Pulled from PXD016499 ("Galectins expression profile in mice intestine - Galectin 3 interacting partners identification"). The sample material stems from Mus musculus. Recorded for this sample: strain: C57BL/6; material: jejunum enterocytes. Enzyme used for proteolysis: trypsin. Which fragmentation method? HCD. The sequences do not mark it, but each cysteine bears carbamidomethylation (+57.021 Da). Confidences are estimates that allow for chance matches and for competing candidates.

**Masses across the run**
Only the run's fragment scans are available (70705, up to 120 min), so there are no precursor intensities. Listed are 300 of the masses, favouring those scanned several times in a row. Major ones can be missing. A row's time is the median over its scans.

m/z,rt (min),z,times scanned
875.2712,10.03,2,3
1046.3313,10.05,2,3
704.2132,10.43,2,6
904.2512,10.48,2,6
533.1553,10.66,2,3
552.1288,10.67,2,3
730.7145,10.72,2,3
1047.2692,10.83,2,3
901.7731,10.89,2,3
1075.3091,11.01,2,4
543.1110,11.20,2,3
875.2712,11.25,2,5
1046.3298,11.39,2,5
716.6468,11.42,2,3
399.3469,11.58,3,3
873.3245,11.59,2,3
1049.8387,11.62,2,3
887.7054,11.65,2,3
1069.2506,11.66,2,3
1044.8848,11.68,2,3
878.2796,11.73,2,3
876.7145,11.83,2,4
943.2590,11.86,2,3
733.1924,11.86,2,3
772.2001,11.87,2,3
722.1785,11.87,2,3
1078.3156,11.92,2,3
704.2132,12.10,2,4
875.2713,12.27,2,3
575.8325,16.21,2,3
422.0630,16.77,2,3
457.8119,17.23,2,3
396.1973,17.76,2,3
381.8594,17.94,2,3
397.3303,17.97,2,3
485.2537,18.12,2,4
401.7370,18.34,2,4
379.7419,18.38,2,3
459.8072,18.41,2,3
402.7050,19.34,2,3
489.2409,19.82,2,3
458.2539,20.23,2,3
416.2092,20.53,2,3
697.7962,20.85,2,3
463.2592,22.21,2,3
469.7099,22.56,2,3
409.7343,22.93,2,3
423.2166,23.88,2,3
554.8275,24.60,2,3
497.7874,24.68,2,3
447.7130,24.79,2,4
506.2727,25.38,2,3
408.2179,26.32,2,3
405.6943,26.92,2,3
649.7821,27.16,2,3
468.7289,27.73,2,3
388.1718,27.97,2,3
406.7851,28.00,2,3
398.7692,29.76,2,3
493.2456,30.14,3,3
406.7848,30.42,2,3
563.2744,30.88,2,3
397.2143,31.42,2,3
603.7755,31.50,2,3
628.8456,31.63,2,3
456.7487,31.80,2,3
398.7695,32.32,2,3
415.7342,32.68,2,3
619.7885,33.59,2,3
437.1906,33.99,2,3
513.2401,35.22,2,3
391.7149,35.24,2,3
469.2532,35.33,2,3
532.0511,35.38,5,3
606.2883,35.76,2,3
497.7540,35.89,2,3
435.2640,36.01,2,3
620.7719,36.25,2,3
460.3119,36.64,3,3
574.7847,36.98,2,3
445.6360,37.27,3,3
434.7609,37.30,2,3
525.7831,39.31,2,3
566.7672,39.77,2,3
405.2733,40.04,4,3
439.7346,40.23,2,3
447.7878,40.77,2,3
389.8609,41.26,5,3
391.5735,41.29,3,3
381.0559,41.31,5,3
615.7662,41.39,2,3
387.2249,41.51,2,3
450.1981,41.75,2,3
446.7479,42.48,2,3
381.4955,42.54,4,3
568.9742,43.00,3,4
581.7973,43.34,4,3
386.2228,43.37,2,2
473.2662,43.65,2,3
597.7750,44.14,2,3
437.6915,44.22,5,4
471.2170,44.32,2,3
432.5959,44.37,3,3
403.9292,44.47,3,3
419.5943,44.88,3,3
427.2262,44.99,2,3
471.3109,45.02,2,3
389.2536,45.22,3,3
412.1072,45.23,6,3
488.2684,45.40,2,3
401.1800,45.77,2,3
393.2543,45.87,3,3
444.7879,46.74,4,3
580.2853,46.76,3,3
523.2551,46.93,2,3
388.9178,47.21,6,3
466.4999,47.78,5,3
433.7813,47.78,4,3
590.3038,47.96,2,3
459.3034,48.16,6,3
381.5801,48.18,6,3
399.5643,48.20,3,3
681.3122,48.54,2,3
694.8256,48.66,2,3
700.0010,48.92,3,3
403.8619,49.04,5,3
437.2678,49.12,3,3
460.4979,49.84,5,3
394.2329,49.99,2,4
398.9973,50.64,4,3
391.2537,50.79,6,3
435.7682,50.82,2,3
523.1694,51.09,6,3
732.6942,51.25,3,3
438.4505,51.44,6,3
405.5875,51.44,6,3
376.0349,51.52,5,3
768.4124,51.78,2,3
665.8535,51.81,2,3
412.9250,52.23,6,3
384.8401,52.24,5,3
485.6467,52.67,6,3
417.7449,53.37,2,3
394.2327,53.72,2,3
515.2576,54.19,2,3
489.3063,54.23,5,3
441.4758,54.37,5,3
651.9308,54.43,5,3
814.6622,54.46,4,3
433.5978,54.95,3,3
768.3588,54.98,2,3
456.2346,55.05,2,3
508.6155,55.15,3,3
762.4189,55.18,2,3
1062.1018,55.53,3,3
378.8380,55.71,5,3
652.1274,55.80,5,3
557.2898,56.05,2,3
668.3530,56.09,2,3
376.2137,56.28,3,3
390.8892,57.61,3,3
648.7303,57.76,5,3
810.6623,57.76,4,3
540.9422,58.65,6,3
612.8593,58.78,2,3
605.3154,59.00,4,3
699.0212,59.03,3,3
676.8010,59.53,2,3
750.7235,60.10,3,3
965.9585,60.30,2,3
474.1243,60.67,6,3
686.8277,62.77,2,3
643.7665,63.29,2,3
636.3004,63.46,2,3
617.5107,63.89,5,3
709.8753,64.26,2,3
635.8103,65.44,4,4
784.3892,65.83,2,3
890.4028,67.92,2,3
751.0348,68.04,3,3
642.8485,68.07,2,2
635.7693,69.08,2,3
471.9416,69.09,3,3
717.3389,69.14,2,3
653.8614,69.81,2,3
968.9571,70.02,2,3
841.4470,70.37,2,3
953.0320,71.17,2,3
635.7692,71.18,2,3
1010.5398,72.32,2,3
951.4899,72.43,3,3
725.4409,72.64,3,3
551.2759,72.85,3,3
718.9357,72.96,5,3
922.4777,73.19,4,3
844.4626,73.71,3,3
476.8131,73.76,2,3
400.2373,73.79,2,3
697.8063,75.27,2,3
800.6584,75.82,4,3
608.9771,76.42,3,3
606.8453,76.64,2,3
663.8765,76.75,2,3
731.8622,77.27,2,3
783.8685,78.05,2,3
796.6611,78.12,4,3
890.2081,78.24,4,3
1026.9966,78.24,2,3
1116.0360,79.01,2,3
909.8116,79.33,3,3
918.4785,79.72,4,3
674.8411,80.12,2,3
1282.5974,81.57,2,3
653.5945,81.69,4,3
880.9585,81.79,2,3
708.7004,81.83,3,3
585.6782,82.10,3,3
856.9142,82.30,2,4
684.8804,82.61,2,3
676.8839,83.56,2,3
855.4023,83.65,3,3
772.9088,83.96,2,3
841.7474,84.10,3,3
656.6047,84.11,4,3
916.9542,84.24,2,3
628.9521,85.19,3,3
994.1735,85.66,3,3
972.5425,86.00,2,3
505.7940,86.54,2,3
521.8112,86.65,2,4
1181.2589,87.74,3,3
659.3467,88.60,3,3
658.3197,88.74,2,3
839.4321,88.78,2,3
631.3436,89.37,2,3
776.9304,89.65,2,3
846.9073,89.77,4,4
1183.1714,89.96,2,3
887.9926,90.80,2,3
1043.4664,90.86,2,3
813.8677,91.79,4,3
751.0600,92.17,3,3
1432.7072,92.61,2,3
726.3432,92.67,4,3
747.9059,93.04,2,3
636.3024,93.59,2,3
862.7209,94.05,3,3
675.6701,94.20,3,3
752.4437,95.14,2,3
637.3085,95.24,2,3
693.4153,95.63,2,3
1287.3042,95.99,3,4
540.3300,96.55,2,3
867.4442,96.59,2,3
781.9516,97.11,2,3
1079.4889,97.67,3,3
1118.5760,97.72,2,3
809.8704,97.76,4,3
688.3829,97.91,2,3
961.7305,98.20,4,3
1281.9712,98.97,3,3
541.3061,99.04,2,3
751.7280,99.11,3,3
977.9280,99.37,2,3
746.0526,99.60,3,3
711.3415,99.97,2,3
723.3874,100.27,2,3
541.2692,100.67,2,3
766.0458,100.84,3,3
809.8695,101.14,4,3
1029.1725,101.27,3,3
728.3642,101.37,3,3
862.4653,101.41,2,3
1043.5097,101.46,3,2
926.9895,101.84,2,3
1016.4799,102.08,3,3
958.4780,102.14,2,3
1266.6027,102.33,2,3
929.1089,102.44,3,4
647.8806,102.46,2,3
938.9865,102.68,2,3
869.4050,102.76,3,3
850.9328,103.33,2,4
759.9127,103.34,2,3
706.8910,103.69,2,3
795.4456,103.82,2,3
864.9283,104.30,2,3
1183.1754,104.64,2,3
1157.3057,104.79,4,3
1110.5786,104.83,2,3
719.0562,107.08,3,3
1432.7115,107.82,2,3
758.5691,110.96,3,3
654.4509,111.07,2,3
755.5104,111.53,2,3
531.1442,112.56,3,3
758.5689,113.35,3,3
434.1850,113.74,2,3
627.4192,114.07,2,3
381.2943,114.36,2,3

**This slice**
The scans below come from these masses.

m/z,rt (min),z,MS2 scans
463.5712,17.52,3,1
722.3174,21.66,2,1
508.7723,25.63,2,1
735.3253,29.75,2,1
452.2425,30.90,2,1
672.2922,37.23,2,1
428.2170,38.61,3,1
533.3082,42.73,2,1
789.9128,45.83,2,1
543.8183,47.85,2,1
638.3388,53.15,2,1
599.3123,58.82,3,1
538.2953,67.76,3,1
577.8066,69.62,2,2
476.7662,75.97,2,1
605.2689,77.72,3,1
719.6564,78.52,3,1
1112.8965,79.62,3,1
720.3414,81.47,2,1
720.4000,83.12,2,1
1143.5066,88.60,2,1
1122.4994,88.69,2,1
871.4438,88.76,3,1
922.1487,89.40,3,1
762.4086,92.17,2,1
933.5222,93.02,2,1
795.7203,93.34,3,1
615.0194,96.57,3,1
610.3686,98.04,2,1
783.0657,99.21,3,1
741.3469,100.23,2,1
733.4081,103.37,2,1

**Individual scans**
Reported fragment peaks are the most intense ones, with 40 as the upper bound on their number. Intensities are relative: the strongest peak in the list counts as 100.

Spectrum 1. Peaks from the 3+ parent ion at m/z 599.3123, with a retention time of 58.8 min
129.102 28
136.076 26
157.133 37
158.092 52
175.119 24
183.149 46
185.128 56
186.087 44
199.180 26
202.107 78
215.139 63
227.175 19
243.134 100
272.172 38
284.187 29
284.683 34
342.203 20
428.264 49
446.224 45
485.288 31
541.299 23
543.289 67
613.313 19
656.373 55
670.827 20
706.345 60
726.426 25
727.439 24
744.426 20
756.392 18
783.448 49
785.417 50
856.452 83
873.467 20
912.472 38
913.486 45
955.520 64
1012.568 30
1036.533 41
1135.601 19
Possible identities:
#1 NAVFTQVYEGLKPSDK, probability 90%
Labelled peaks:
129.102: y(1)-H2O
136.076: immonium Y
158.092: a(2)
186.087: b(2)
446.224: y(4)
744.426: y(7)
756.392: y(13)++
873.467: y(8)
1036.533: y(9)
1135.601: y(10)

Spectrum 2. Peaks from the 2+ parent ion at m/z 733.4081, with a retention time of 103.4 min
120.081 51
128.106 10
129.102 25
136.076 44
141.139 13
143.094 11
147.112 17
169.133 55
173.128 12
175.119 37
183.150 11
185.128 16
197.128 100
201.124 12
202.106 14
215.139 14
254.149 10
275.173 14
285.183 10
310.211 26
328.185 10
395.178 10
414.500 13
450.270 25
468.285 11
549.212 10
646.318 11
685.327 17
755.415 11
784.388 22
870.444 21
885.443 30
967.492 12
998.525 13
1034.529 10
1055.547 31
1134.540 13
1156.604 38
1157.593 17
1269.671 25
Possible identities:
#1 [+26.0157]-VALTGLTVAEYFR, probability 85%
Labelled peaks:
120.081: immonium F
136.076: immonium Y
169.133: a(2)
173.128: TV-CO internal
175.119: y(1)
185.128: AL internal
197.128: b(2)
201.124: TV internal
215.139: LT internal
310.211: b(3)
450.270: b(5)-H2O
468.285: b(5)
685.327: y(5)
784.388: y(6)
885.443: y(7)
998.525: y(8)
1055.547: y(9)
1156.604: y(10)
1269.671: y(11)

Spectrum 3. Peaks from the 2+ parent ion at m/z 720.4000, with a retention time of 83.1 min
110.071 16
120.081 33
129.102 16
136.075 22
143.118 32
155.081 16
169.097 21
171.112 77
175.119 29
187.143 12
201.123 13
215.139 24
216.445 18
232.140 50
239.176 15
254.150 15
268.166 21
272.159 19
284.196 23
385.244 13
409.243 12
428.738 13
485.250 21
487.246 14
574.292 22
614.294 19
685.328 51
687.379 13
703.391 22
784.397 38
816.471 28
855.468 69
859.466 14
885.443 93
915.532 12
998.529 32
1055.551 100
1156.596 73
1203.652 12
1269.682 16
Against scan 2, this peptide measures about 26.02 Da lighter. Shared peaks include scan 2's y(1), y(5), y(6), y(7), y(8), y(9), y(10) and y(11). Shifted by that mass: scan 2's b(2) to 171.112, b(3) to 284.196.
Possible identities:
#1 VALTGLTVAEYFR, probability 99%
Labelled peaks:
120.081: immonium F
136.075: immonium Y
143.118: a(2)
171.112: b(2)
175.119: y(1)
187.143: LT-CO internal
201.123: TV internal
215.139: LT internal
254.150: LTG-H2O internal
272.159: LTG internal
284.196: b(3)
385.244: b(4)
485.250: y(3)
614.294: y(4)
685.328: y(5)
784.397: y(6)
885.443: y(7)
998.529: y(8)
1055.551: y(9)
1156.596: y(10)
1269.682: y(11)

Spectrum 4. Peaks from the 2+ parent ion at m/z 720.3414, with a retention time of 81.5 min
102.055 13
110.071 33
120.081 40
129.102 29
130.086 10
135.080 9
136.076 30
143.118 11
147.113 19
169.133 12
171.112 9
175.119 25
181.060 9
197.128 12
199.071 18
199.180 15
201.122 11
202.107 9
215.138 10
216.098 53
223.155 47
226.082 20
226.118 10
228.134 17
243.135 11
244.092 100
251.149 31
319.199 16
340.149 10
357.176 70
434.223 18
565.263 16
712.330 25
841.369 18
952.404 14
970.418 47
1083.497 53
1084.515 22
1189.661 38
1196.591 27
Possible identities:
#1 NELLEEFMDTAK, probability 99%
Labelled peaks:
102.055: immonium E
120.081: immonium F
129.102: y(1)-H2O
130.086: y(1)-NH3
147.113: y(1)
201.122: y(2)-NH3
215.138: EL-CO internal
216.098: a(2)
226.082: b(2)-H2O
243.135: EL internal
244.092: b(2)
319.199: y(3)
340.149: b(3)-NH3
357.176: b(3)
434.223: y(4)
565.263: y(5)
712.330: y(6)
841.369: y(7)
952.404: y(8)-H2O
970.418: y(8)
1083.497: y(9)
1196.591: y(10)

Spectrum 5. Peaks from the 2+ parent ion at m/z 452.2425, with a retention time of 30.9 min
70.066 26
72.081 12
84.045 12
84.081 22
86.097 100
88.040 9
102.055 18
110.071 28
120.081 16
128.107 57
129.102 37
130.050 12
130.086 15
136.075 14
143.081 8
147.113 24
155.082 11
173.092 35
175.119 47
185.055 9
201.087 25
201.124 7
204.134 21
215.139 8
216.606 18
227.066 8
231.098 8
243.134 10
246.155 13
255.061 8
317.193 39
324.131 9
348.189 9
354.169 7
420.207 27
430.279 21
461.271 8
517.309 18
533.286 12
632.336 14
Possible identities:
#1 AELEISNK, probability 95%
Labelled peaks:
84.045: immonium E-H2O
84.081: immonium K-NH3
86.097: immonium L/I
102.055: immonium E
129.102: y(1)-H2O
130.086: y(1)-NH3
147.113: y(1)
173.092: a(2)
201.087: b(2)
348.189: y(3)
461.271: y(4)

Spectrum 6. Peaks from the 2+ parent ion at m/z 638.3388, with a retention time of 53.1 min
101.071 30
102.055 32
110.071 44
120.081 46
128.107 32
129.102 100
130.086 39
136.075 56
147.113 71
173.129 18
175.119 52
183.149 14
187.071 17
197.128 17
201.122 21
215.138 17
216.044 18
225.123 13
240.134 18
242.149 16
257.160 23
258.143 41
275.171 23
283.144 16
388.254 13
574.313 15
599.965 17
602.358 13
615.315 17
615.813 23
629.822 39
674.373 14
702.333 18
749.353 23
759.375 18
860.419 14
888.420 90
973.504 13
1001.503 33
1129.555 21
Possible identities:
#1 [+42.0106]-RNEFLGELQK, probability 40%
Labelled peaks:
101.071: immonium Q
102.055: immonium E
120.081: immonium F
129.102: y(1)-H2O
130.086: y(1)-NH3
147.113: y(1)
257.160: y(2)-H2O
258.143: y(2)-NH3
275.171: y(2)
388.254: y(3)
574.313: y(5)
629.822: precursor-NH3++
759.375: b(6)
860.419: a(7)
888.420: b(7)
973.504: a(8)
1001.503: b(8)
1129.555: b(9)

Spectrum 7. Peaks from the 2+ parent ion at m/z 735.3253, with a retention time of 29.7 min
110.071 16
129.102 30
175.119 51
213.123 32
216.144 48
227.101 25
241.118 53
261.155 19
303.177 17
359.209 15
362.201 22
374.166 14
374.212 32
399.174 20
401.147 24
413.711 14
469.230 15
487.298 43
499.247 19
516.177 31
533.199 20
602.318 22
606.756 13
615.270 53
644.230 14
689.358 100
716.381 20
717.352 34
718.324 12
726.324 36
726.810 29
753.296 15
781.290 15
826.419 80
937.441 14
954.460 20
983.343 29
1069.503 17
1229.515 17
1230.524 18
Possible identities:
#1 [+26.0157]-VDCDQHSDIAQR, probability 90%
Labelled peaks:
110.071: immonium H
175.119: y(1)
213.123: a(2)
241.118: b(2)
303.177: y(2)
374.212: y(3)
401.147: b(3)
413.711: y(7)++
469.230: y(8)-NH3++
487.298: y(4)
516.177: b(4)
602.318: y(5)
606.756: y(10)-NH3++
615.270: y(10)++
644.230: b(5)
689.358: y(6)
726.324: precursor-H2O++
726.810: precursor-NH3++
753.296: a(6)
781.290: b(6)
826.419: y(7)
937.441: y(8)-NH3
954.460: y(8)
983.343: b(8)
1069.503: y(9)
1229.515: y(10)
1230.524: y(10) isotope

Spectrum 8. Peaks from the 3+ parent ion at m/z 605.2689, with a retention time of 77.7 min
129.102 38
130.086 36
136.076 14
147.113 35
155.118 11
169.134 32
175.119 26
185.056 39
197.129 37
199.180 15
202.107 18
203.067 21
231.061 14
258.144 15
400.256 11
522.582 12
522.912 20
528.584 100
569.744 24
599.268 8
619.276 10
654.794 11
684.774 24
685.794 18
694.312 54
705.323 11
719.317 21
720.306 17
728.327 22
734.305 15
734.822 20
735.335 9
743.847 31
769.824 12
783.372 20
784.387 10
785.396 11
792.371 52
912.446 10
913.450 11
Possible identities:
#1 DDPVTNLNNAFEVAEK plus a calcium ion in place of two protons (+37.947 Da), site not determined, probability 40%
Labelled peaks:
129.102: y(1)-H2O
130.086: y(1)-NH3
147.113: y(1)
203.067: a(2)
231.061: b(2)
258.144: y(2)-H2O
528.584: y(14)+++
599.268: precursor-H2O+++
685.794: y(12)-NH3++
694.312: y(12)++
735.335: y(13)-NH3++
743.847: y(13)++
783.372: y(14)-H2O++
792.371: y(14)++

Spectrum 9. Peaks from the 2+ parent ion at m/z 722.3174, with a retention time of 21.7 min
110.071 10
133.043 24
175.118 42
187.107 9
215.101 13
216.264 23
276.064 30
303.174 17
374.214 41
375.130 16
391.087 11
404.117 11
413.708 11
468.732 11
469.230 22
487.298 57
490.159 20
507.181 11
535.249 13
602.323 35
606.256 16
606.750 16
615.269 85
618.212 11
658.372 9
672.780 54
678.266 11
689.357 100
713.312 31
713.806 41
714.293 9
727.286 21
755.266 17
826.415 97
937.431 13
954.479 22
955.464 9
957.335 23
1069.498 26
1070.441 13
Against scan 7, the neutral mass is about 26.02 Da lighter. The peaks in common include that scan's y(4), y(5), y(6), y(7), y(7)++, y(8), y(9) and y(10)++. Shifted by that mass: scan 7's b(2) to 215.101, b(3) to 375.130, b(4) to 490.159, b(5) to 618.212, b(6) to 755.266.
Possible identities:
#1 VDCDQHSDIAQR, probability 99%
Labelled peaks:
110.071: immonium H
133.043: immonium C(cam)
175.118: y(1)
187.107: a(2)
215.101: b(2)
276.064: DC internal
303.174: y(2)
374.214: y(3)
375.130: b(3)
413.708: y(7)++
468.732: y(8)-H2O++
469.230: y(8)-NH3++
487.298: y(4)
490.159: b(4)
535.249: y(9)++
602.323: y(5)
606.256: y(10)-H2O++
606.750: y(10)-NH3++
615.269: y(10)++
618.212: b(5)
672.780: y(11)++
689.357: y(6)
713.312: precursor-H2O++
713.806: precursor-NH3++
755.266: b(6)
826.415: y(7)
954.479: y(8)
957.335: b(8)
1069.498: y(9)

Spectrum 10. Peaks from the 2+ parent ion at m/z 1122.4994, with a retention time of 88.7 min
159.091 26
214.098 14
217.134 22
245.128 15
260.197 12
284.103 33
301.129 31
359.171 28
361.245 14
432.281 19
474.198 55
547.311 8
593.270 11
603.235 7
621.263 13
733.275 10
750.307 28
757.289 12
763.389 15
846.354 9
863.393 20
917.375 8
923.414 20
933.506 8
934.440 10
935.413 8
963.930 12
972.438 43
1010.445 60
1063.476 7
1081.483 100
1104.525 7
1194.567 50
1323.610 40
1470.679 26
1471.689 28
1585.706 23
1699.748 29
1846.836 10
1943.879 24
Possible identities:
#1 WNPFNDFEIASCSEDATIK, probability 99%
Labelled peaks:
159.091: immonium W
217.134: PF-CO internal
245.128: PF internal
260.197: y(2)
284.103: b(2)-NH3
301.129: b(2)
359.171: NPF internal
361.245: y(3)
432.281: y(4)
474.198: PFND internal
547.311: y(5)
621.263: PFNDF internal
750.307: PFNDFE internal
757.289: b(6)-NH3
763.389: y(7)
923.414: y(8)
963.930: y(17)-NH3++
972.438: y(17)++
1010.445: y(9)
1063.476: y(10)-H2O
1081.483: y(10)
1194.567: y(11)
1323.610: y(12)
1470.679: y(13)
1471.689: y(13) isotope
1585.706: y(14)
1699.748: y(15)
1943.879: y(17)

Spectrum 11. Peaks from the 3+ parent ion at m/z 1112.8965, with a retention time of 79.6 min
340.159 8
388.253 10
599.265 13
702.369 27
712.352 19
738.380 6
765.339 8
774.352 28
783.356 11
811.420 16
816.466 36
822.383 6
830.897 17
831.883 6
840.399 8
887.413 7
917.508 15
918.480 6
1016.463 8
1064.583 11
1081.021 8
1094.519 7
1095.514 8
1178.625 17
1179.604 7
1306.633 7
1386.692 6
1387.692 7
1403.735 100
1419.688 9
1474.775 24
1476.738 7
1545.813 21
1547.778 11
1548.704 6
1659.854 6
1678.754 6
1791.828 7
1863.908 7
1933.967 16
Possible identities:
#1 KEQGTLTGM[+15.9949]NETSATLIAAPQNFTPSMILQK, probability 90%
Labelled peaks:
340.159: PQN internal
388.253: y(3)
702.369: y(12)++
774.352: b(15)-H2O++
783.356: b(15)++
816.466: y(7)
830.897: b(16)-H2O++
917.508: y(8)
1064.583: y(9)
1178.625: y(10)
1179.604: y(22)-NH3++
1403.735: y(12)
1474.775: y(13)
1545.813: y(14)
1933.967: b(19)

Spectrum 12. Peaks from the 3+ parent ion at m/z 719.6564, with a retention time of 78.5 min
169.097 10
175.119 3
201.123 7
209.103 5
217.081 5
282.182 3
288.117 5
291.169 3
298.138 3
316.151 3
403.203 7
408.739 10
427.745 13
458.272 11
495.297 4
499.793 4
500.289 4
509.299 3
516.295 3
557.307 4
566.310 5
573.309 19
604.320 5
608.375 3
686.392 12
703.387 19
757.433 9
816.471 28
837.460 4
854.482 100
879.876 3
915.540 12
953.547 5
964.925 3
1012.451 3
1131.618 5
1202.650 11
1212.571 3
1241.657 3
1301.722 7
Possible identities:
#1 LDNNYCDQSLICICGRR, probability 25%
#2 DLGLSESGEDVNAAILDESGK with a calcium ion in place of two protons (+37.947 Da); the site is not settled, probability 20%
Another sequence also explains some of the peaks.
Labelled peaks (first sequence):
175.119: y(1)
201.123: a(2)
964.925: y(15)++

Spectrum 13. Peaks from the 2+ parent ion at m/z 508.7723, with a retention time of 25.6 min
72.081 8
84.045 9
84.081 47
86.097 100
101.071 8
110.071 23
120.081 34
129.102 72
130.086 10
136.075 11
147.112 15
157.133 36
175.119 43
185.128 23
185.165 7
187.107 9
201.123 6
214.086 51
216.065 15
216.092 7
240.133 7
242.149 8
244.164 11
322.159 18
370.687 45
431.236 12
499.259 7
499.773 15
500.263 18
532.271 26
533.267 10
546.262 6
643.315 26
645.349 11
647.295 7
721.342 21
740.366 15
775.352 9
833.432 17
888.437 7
Possible identities:
#1 KLQDEIDR, probability 99%
Labelled peaks:
84.045: immonium E-H2O
84.081: immonium K-NH3
86.097: immonium L/I
101.071: immonium Q
175.119: y(1)
532.271: y(4)
647.295: y(5)
775.352: y(6)
888.437: y(7)

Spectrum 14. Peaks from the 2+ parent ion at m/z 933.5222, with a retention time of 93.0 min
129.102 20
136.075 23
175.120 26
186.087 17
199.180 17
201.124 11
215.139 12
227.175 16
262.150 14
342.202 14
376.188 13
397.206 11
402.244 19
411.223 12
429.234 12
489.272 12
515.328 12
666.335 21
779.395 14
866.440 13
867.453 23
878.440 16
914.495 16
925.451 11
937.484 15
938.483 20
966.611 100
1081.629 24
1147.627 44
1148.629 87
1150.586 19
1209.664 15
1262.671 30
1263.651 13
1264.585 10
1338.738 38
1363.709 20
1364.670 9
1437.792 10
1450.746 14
Possible identities:
#1 LLDSVEQDPGALLLGAVR, probability 99%
Labelled peaks:
175.120: y(1)
199.180: a(2)
227.175: b(2)
342.202: b(3)
402.244: y(4)
411.223: b(4)-H2O
429.234: b(4)
515.328: y(5)
966.611: y(10)
1081.629: y(11)
1338.738: y(13)
1437.792: y(14)

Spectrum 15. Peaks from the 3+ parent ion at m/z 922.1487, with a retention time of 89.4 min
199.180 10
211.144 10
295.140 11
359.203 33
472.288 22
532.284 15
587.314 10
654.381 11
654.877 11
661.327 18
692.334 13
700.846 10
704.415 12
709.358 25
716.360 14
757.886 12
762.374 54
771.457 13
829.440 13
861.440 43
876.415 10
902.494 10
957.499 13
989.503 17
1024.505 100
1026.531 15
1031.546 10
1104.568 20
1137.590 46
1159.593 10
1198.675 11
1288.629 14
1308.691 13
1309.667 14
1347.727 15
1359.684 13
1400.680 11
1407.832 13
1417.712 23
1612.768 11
Possible identities:
#1 ILNWLKEEYNNPLIYVTENGVSR, probability 90%
Labelled peaks:
199.180: a(2)
211.144: PL internal
532.284: y(5)
661.327: y(6)
700.846: b(11)-NH3++
709.358: b(11)++
757.886: b(12)++
762.374: y(7)
861.440: y(8)
1024.505: y(9)
1137.590: y(10)
1347.727: y(12)
1400.680: b(11)-NH3
1417.712: b(11)
Another precursor seems to contribute: EIEIAEQEMPALMALR (2+), giving y(7) 771.457, y(8) 902.494, y(10) 1159.593, y(12) 1359.684

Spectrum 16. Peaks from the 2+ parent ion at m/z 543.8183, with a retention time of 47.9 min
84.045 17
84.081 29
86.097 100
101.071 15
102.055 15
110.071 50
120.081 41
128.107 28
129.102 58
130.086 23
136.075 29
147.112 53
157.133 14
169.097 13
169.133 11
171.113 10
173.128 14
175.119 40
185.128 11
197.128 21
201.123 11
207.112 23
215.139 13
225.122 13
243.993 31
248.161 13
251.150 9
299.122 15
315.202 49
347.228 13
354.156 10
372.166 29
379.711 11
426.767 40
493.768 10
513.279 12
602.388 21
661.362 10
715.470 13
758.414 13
Possible identities:
#1 SFHILAVATK, probability 99%
Labelled peaks:
84.081: immonium K-NH3
86.097: immonium L/I
110.071: immonium H
120.081: immonium F
129.102: y(1)-H2O
130.086: y(1)-NH3
147.112: y(1)
157.133: LA-CO internal
171.113: AV internal
185.128: LA internal
207.112: a(2)
248.161: y(2)
251.150: HI internal
354.156: b(3)-H2O
372.166: b(3)
426.767: y(8)++
602.388: y(6)
715.470: y(7)

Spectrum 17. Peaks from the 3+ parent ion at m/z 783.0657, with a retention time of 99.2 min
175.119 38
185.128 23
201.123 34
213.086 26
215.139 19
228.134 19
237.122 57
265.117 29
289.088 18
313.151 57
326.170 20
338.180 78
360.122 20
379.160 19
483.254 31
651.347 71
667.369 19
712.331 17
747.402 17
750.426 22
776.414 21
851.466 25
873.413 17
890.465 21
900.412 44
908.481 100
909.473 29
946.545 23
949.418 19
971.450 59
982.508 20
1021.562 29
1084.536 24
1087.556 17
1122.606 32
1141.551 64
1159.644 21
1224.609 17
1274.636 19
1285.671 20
Possible identities:
#1 TYNAVDVEGLYTLGTVVVDYR, probability 99%
Labelled peaks:
175.119: y(1)
201.123: TV internal
215.139: TL internal
237.122: a(2)
265.117: b(2)
338.180: y(2)
379.160: b(3)
651.347: y(5)
750.426: y(6)
851.466: y(7)
890.465: y(8)-H2O
908.481: y(8)
949.418: b(9)
1021.562: y(9)
1122.606: y(10)
1285.671: y(11)

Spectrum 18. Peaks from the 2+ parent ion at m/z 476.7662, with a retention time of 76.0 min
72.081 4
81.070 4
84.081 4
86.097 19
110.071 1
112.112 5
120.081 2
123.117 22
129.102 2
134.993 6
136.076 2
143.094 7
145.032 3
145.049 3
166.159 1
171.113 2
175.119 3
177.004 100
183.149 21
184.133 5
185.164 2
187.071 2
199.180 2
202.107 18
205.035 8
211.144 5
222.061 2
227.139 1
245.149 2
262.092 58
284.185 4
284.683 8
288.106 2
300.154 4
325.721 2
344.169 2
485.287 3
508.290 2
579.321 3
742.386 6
Possible identities:
#1 [+26.0157]-ALYAVFSR, probability 60%
Labelled peaks:
72.081: immonium V
86.097: immonium L/I
120.081: immonium F
136.076: immonium Y
175.119: y(1)
183.149: a(2)
211.144: b(2)
508.290: y(4)
579.321: y(5)
742.386: y(6)

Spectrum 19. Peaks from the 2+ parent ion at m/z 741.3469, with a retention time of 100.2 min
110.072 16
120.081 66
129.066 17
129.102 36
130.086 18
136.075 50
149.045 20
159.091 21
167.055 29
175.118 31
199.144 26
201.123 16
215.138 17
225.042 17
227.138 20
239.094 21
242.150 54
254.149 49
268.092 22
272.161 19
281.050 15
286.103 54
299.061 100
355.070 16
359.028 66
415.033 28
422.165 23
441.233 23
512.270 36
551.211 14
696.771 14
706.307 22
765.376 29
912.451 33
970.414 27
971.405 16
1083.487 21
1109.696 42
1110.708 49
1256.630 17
Possible identities:
#1 [+42.0106]-NELLEEFMDTAK, probability 40%
Labelled peaks:
120.081: immonium F
129.066: a(1)
129.102: y(1)-H2O
130.086: y(1)-NH3
201.123: y(2)-NH3
268.092: b(2)-H2O
286.103: b(2)
512.270: b(4)
970.414: y(8)
1083.487: y(9)

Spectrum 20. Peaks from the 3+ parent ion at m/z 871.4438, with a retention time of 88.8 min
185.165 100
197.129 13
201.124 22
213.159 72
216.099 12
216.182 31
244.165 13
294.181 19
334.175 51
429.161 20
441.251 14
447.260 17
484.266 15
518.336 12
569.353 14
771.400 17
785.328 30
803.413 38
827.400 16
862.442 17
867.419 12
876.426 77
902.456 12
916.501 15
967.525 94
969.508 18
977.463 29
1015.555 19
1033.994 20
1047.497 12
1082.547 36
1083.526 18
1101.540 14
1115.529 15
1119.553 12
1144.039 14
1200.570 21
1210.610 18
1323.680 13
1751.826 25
Possible identities:
#1 LVLGYLSDPSEDLQDPVSDKFFK, probability 99%
Labelled peaks:
185.165: a(2)
197.129: PV internal
201.124: LS internal
213.159: b(2)
294.181: y(2)
334.175: y(5)-NH3++
429.161: DPSE internal
441.251: y(3)
447.260: LGYL internal
484.266: y(8)++
569.353: y(4)
771.400: y(6)
867.419: y(15)-H2O++
876.426: y(15)++
967.525: y(8)
977.463: y(17)++
1033.994: y(18)++
1082.547: y(9)
1115.529: y(19)++
1144.039: y(20)++
1200.570: y(21)++
1210.610: y(10)
1323.680: y(11)
1751.826: y(15)

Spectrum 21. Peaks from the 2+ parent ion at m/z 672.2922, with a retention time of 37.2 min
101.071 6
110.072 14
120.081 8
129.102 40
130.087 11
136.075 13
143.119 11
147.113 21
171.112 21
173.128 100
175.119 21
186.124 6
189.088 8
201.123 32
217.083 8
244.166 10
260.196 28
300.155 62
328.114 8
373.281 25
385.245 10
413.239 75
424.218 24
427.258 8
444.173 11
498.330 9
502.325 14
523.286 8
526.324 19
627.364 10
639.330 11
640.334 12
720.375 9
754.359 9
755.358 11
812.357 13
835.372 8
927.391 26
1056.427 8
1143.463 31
Possible identities:
#1 SLSEDCEVGGYK, probability 99%
Labelled peaks:
129.102: y(1)-H2O
130.087: y(1)-NH3
136.075: immonium Y
147.113: y(1)
173.128: a(2)
201.123: b(2)
424.218: y(4)
523.286: y(5)
812.357: y(7)
927.391: y(8)
1056.427: y(9)
1143.463: y(10)

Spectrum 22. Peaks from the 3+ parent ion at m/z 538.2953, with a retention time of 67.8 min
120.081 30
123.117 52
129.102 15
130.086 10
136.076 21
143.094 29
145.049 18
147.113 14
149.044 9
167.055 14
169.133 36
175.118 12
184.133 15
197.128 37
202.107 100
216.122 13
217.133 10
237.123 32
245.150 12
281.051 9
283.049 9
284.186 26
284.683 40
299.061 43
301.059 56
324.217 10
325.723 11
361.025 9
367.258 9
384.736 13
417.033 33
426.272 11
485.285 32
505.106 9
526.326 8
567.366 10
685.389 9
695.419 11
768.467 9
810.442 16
Possible identities:
#1 [+26.0157]-VAFTGSTEVGHLIQK, probability 35%
Labelled peaks:
120.081: immonium F
129.102: y(1)-H2O
130.086: y(1)-NH3
147.113: y(1)
169.133: a(2)
197.128: b(2)
695.419: y(6)

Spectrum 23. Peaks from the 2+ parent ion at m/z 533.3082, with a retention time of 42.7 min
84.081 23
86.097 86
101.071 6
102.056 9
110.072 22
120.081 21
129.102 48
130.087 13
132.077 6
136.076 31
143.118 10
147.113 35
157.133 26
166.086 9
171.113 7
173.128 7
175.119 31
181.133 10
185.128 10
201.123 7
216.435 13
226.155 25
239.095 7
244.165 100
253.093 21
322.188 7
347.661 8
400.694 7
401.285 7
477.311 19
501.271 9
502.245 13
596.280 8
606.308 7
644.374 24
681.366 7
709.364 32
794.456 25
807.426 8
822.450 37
Possible identities:
#1 FREYLIPK, probability 95%
Labelled peaks:
84.081: immonium K-NH3
86.097: immonium L/I
102.056: immonium E
120.081: immonium F
129.102: y(1)-H2O
130.087: y(1)-NH3
136.076: immonium Y
147.113: y(1)
226.155: y(2)-H2O
244.165: y(2)
596.280: b(4)
709.364: b(5)
794.456: a(6)
822.450: b(6)

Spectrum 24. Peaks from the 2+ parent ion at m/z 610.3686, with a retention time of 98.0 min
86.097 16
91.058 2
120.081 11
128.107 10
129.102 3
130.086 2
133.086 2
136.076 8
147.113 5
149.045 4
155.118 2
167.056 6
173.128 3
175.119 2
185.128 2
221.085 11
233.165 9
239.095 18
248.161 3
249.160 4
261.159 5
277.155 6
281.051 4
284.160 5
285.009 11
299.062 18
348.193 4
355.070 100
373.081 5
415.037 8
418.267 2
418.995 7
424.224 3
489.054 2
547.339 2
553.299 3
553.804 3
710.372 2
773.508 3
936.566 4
Possible identities: no confident match

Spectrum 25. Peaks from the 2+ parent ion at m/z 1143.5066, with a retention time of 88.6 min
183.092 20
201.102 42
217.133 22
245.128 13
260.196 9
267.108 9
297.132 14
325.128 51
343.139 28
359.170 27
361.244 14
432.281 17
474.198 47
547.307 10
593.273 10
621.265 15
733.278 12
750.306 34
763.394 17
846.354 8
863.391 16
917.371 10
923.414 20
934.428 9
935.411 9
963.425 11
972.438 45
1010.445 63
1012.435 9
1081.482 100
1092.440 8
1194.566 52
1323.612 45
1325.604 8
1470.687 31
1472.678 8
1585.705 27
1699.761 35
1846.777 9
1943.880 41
Compared with scan 10, the neutral mass is about 42.01 Da heavier. Shared peaks include that scan's y(10), y(11), y(12), y(13), y(14), y(15), y(17) and y(17)++. Shifted by that mass: that scan's b(2) to 343.139.
Possible identities:
#1 [+42.0106]-WNPFNDFEIASCSEDATIK, probability 70%
Labelled peaks:
201.102: a(1)
217.133: PF-CO internal
245.128: PF internal
260.196: y(2)
325.128: b(2)-H2O
343.139: b(2)
359.170: NPF internal
361.244: y(3)
432.281: y(4)
474.198: PFND internal
547.307: y(5)
621.265: PFNDF internal
750.306: PFNDFE internal
923.414: y(8)
963.425: y(17)-H2O++
972.438: y(17)++
1010.445: y(9)
1081.482: y(10)
1092.440: b(8)
1194.566: y(11)
1323.612: y(12)
1470.687: y(13)
1585.705: y(14)
1699.761: y(15)
1943.880: y(17)

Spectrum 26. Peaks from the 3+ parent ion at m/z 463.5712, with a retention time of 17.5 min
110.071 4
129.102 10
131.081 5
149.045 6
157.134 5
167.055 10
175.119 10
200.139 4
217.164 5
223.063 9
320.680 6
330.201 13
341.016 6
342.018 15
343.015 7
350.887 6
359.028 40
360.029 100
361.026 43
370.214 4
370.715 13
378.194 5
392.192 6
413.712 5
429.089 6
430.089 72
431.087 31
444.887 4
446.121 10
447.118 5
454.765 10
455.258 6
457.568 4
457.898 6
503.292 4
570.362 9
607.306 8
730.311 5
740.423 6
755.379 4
Possible identities:
#1 GTNADRDNLTRR, probability 60%
Labelled peaks:
131.081: a(2)
175.119: y(1)
330.201: y(5)++
457.568: precursor-H2O+++
457.898: precursor-NH3+++
607.306: y(10)-NH3++
730.311: b(7)

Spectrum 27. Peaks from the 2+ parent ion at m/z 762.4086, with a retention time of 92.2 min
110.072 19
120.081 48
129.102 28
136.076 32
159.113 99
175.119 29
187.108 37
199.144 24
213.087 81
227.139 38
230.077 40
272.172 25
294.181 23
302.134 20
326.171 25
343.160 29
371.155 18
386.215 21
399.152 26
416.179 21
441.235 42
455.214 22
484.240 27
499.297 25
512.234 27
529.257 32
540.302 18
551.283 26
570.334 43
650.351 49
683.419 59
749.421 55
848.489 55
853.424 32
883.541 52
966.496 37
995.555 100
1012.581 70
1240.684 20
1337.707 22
Possible identities:
#1 SVDNLFVVVQEFK, probability 99%
Labelled peaks:
120.081: immonium F
129.102: y(1)-H2O
159.113: a(2)
187.108: b(2)
199.144: VV internal
230.077: DN internal
294.181: y(2)
302.134: b(3)
343.160: DNL internal
399.152: b(4)-NH3
416.179: b(4)
512.234: b(5)-NH3
529.257: b(5)
551.283: y(4)
650.351: y(5)
749.421: y(6)
848.489: y(7)
995.555: y(8)
1337.707: y(11)

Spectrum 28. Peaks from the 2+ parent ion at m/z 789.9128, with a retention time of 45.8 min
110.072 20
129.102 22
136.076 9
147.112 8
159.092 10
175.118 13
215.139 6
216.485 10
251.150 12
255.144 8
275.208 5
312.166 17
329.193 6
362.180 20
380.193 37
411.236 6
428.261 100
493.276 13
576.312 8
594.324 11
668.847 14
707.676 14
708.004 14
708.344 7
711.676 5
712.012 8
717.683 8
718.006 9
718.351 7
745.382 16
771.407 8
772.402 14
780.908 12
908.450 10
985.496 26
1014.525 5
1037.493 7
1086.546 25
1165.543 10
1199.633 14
Possible identities:
#1 EIHLTPSTDFYKK, probability 99%
Labelled peaks:
110.072: immonium H
129.102: y(1)-H2O
136.076: immonium Y
147.112: y(1)
215.139: a(2)
251.150: IH internal
275.208: y(2)
362.180: b(3)-H2O
380.193: b(3)
493.276: b(4)
576.312: b(5)-H2O
594.324: b(5)
668.847: y(11)++
708.344: b(12)-NH3++
780.908: precursor-H2O++
985.496: y(8)
1086.546: y(9)
1199.633: y(10)

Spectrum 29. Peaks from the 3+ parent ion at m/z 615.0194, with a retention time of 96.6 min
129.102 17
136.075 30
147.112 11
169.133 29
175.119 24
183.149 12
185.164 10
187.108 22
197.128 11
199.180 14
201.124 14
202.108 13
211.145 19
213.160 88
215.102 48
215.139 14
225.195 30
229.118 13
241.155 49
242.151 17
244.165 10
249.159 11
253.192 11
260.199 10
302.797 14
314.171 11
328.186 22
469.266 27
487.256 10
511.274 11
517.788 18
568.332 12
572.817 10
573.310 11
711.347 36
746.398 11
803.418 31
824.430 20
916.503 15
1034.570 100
Possible identities:
#1 [+26.0157]-TLIDVLQPLIAEHQAR, probability 70%
Labelled peaks:
175.119: y(1)
183.149: PL-CO internal
187.108: DV-CO internal
201.124: ID-CO internal
211.145: PL internal
213.160: a(2)
215.102: DV internal
229.118: ID internal
241.155: b(2)
242.151: LQ internal
314.171: IAE internal
328.186: IDV internal
469.266: b(4)
511.274: y(4)
517.788: y(9)++
568.332: b(5)
572.817: y(10)-H2O++
573.310: y(10)-NH3++
711.347: y(6)
824.430: y(7)
1034.570: y(9)

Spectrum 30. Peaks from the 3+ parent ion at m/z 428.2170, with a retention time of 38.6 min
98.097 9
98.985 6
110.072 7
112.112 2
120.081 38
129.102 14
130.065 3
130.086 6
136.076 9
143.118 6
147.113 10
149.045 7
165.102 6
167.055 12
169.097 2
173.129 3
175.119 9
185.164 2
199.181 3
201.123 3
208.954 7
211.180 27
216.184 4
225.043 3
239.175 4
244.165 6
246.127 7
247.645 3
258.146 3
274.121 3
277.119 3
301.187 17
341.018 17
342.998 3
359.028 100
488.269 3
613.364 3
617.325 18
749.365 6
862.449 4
Possible identities:
#1 FCLLSKEEEK, probability 90%
Labelled peaks:
120.081: immonium F
129.102: y(1)-H2O
130.086: y(1)-NH3
147.113: y(1)
258.146: y(2)-H2O
488.269: y(8)++
749.365: y(6)
862.449: y(7)

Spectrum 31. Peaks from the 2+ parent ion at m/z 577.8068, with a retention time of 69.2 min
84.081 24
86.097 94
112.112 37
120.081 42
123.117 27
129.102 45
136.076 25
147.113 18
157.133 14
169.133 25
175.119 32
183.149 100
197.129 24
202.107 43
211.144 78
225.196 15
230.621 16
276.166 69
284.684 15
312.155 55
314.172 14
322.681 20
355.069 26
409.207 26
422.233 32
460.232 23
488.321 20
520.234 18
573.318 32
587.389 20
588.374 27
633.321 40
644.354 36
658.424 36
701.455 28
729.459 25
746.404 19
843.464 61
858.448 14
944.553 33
Possible identities:
#1 [+26.0157]-LGDPLLEDTR, probability 90%
Labelled peaks:
86.097: immonium L/I
112.112: a(1)
169.133: a(2)
175.119: y(1)
197.129: b(2)
276.166: y(2)
312.155: b(3)
409.207: b(4)
422.233: y(7)++
520.234: y(4)
633.321: y(5)
746.404: y(6)
843.464: y(7)

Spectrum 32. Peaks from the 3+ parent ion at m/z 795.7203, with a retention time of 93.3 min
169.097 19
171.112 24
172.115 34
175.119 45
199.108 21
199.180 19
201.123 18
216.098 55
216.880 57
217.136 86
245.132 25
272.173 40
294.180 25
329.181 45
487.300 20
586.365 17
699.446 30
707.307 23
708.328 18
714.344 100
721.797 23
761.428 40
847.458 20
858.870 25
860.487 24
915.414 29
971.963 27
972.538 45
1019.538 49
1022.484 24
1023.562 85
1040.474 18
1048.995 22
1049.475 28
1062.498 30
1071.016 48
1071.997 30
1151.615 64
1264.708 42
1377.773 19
Possible identities:
#1 MLPTIIADNAGYDSADLVAQLR + a calcium ion in place of two protons (+37.947 Da) (site open), probability 40%
Labelled peaks:
175.119: y(1)
217.136: a(2)
245.132: b(2)
487.300: y(4)
586.365: y(5)
699.446: y(6)
714.344: y(20)+++
858.870: y(16)++
915.414: y(17)++
971.963: y(18)++
972.538: y(9)
1022.484: y(19)++
1062.498: y(20)-NH3++
1071.016: y(20)++

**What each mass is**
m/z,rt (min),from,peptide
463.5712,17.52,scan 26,GTNADRDNLTRR (uncertain)
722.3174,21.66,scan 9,VDCDQHSDIAQR
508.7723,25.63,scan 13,KLQDEIDR
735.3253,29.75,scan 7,[+26.0157]-VDCDQHSDIAQR
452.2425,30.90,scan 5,AELEISNK
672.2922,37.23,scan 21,SLSEDCEVGGYK
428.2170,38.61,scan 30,FCLLSKEEEK
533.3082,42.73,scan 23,FREYLIPK
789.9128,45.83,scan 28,EIHLTPSTDFYKK
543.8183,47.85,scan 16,SFHILAVATK
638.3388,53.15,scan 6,[+42.0106]-RNEFLGELQK (only a guess)
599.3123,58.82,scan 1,NAVFTQVYEGLKPSDK
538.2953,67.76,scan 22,[+26.0157]-VAFTGSTEVGHLIQK (only a guess)
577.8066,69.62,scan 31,[+26.0157]-LGDPLLEDTR
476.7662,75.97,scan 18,[+26.0157]-ALYAVFSR (uncertain)
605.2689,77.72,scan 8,"DDPVTNLNNAFEVAEK plus a calcium ion in place of two protons (+37.947 Da), site not determined (only a guess)"
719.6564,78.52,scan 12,LDNNYCDQSLICICGRR (only a guess)
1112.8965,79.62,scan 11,KEQGTLTGM[+15.9949]NETSATLIAAPQNFTPSMILQK
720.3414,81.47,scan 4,NELLEEFMDTAK
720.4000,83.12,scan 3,VALTGLTVAEYFR
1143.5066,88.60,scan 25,[+42.0106]-WNPFNDFEIASCSEDATIK (uncertain)
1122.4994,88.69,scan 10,WNPFNDFEIASCSEDATIK
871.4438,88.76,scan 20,LVLGYLSDPSEDLQDPVSDKFFK
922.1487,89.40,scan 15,ILNWLKEEYNNPLIYVTENGVSR
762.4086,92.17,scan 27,SVDNLFVVVQEFK
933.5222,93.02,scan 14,LLDSVEQDPGALLLGAVR
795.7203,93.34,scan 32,"MLPTIIADNAGYDSADLVAQLR and a calcium ion in place of two protons (+37.947 Da), position not fixed by the fragments (only a guess)"
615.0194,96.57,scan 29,[+26.0157]-TLIDVLQPLIAEHQAR (uncertain)
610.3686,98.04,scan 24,no label
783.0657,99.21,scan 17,TYNAVDVEGLYTLGTVVVDYR
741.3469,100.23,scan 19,[+42.0106]-NELLEEFMDTAK (only a guess)
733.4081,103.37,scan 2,[+26.0157]-VALTGLTVAEYFR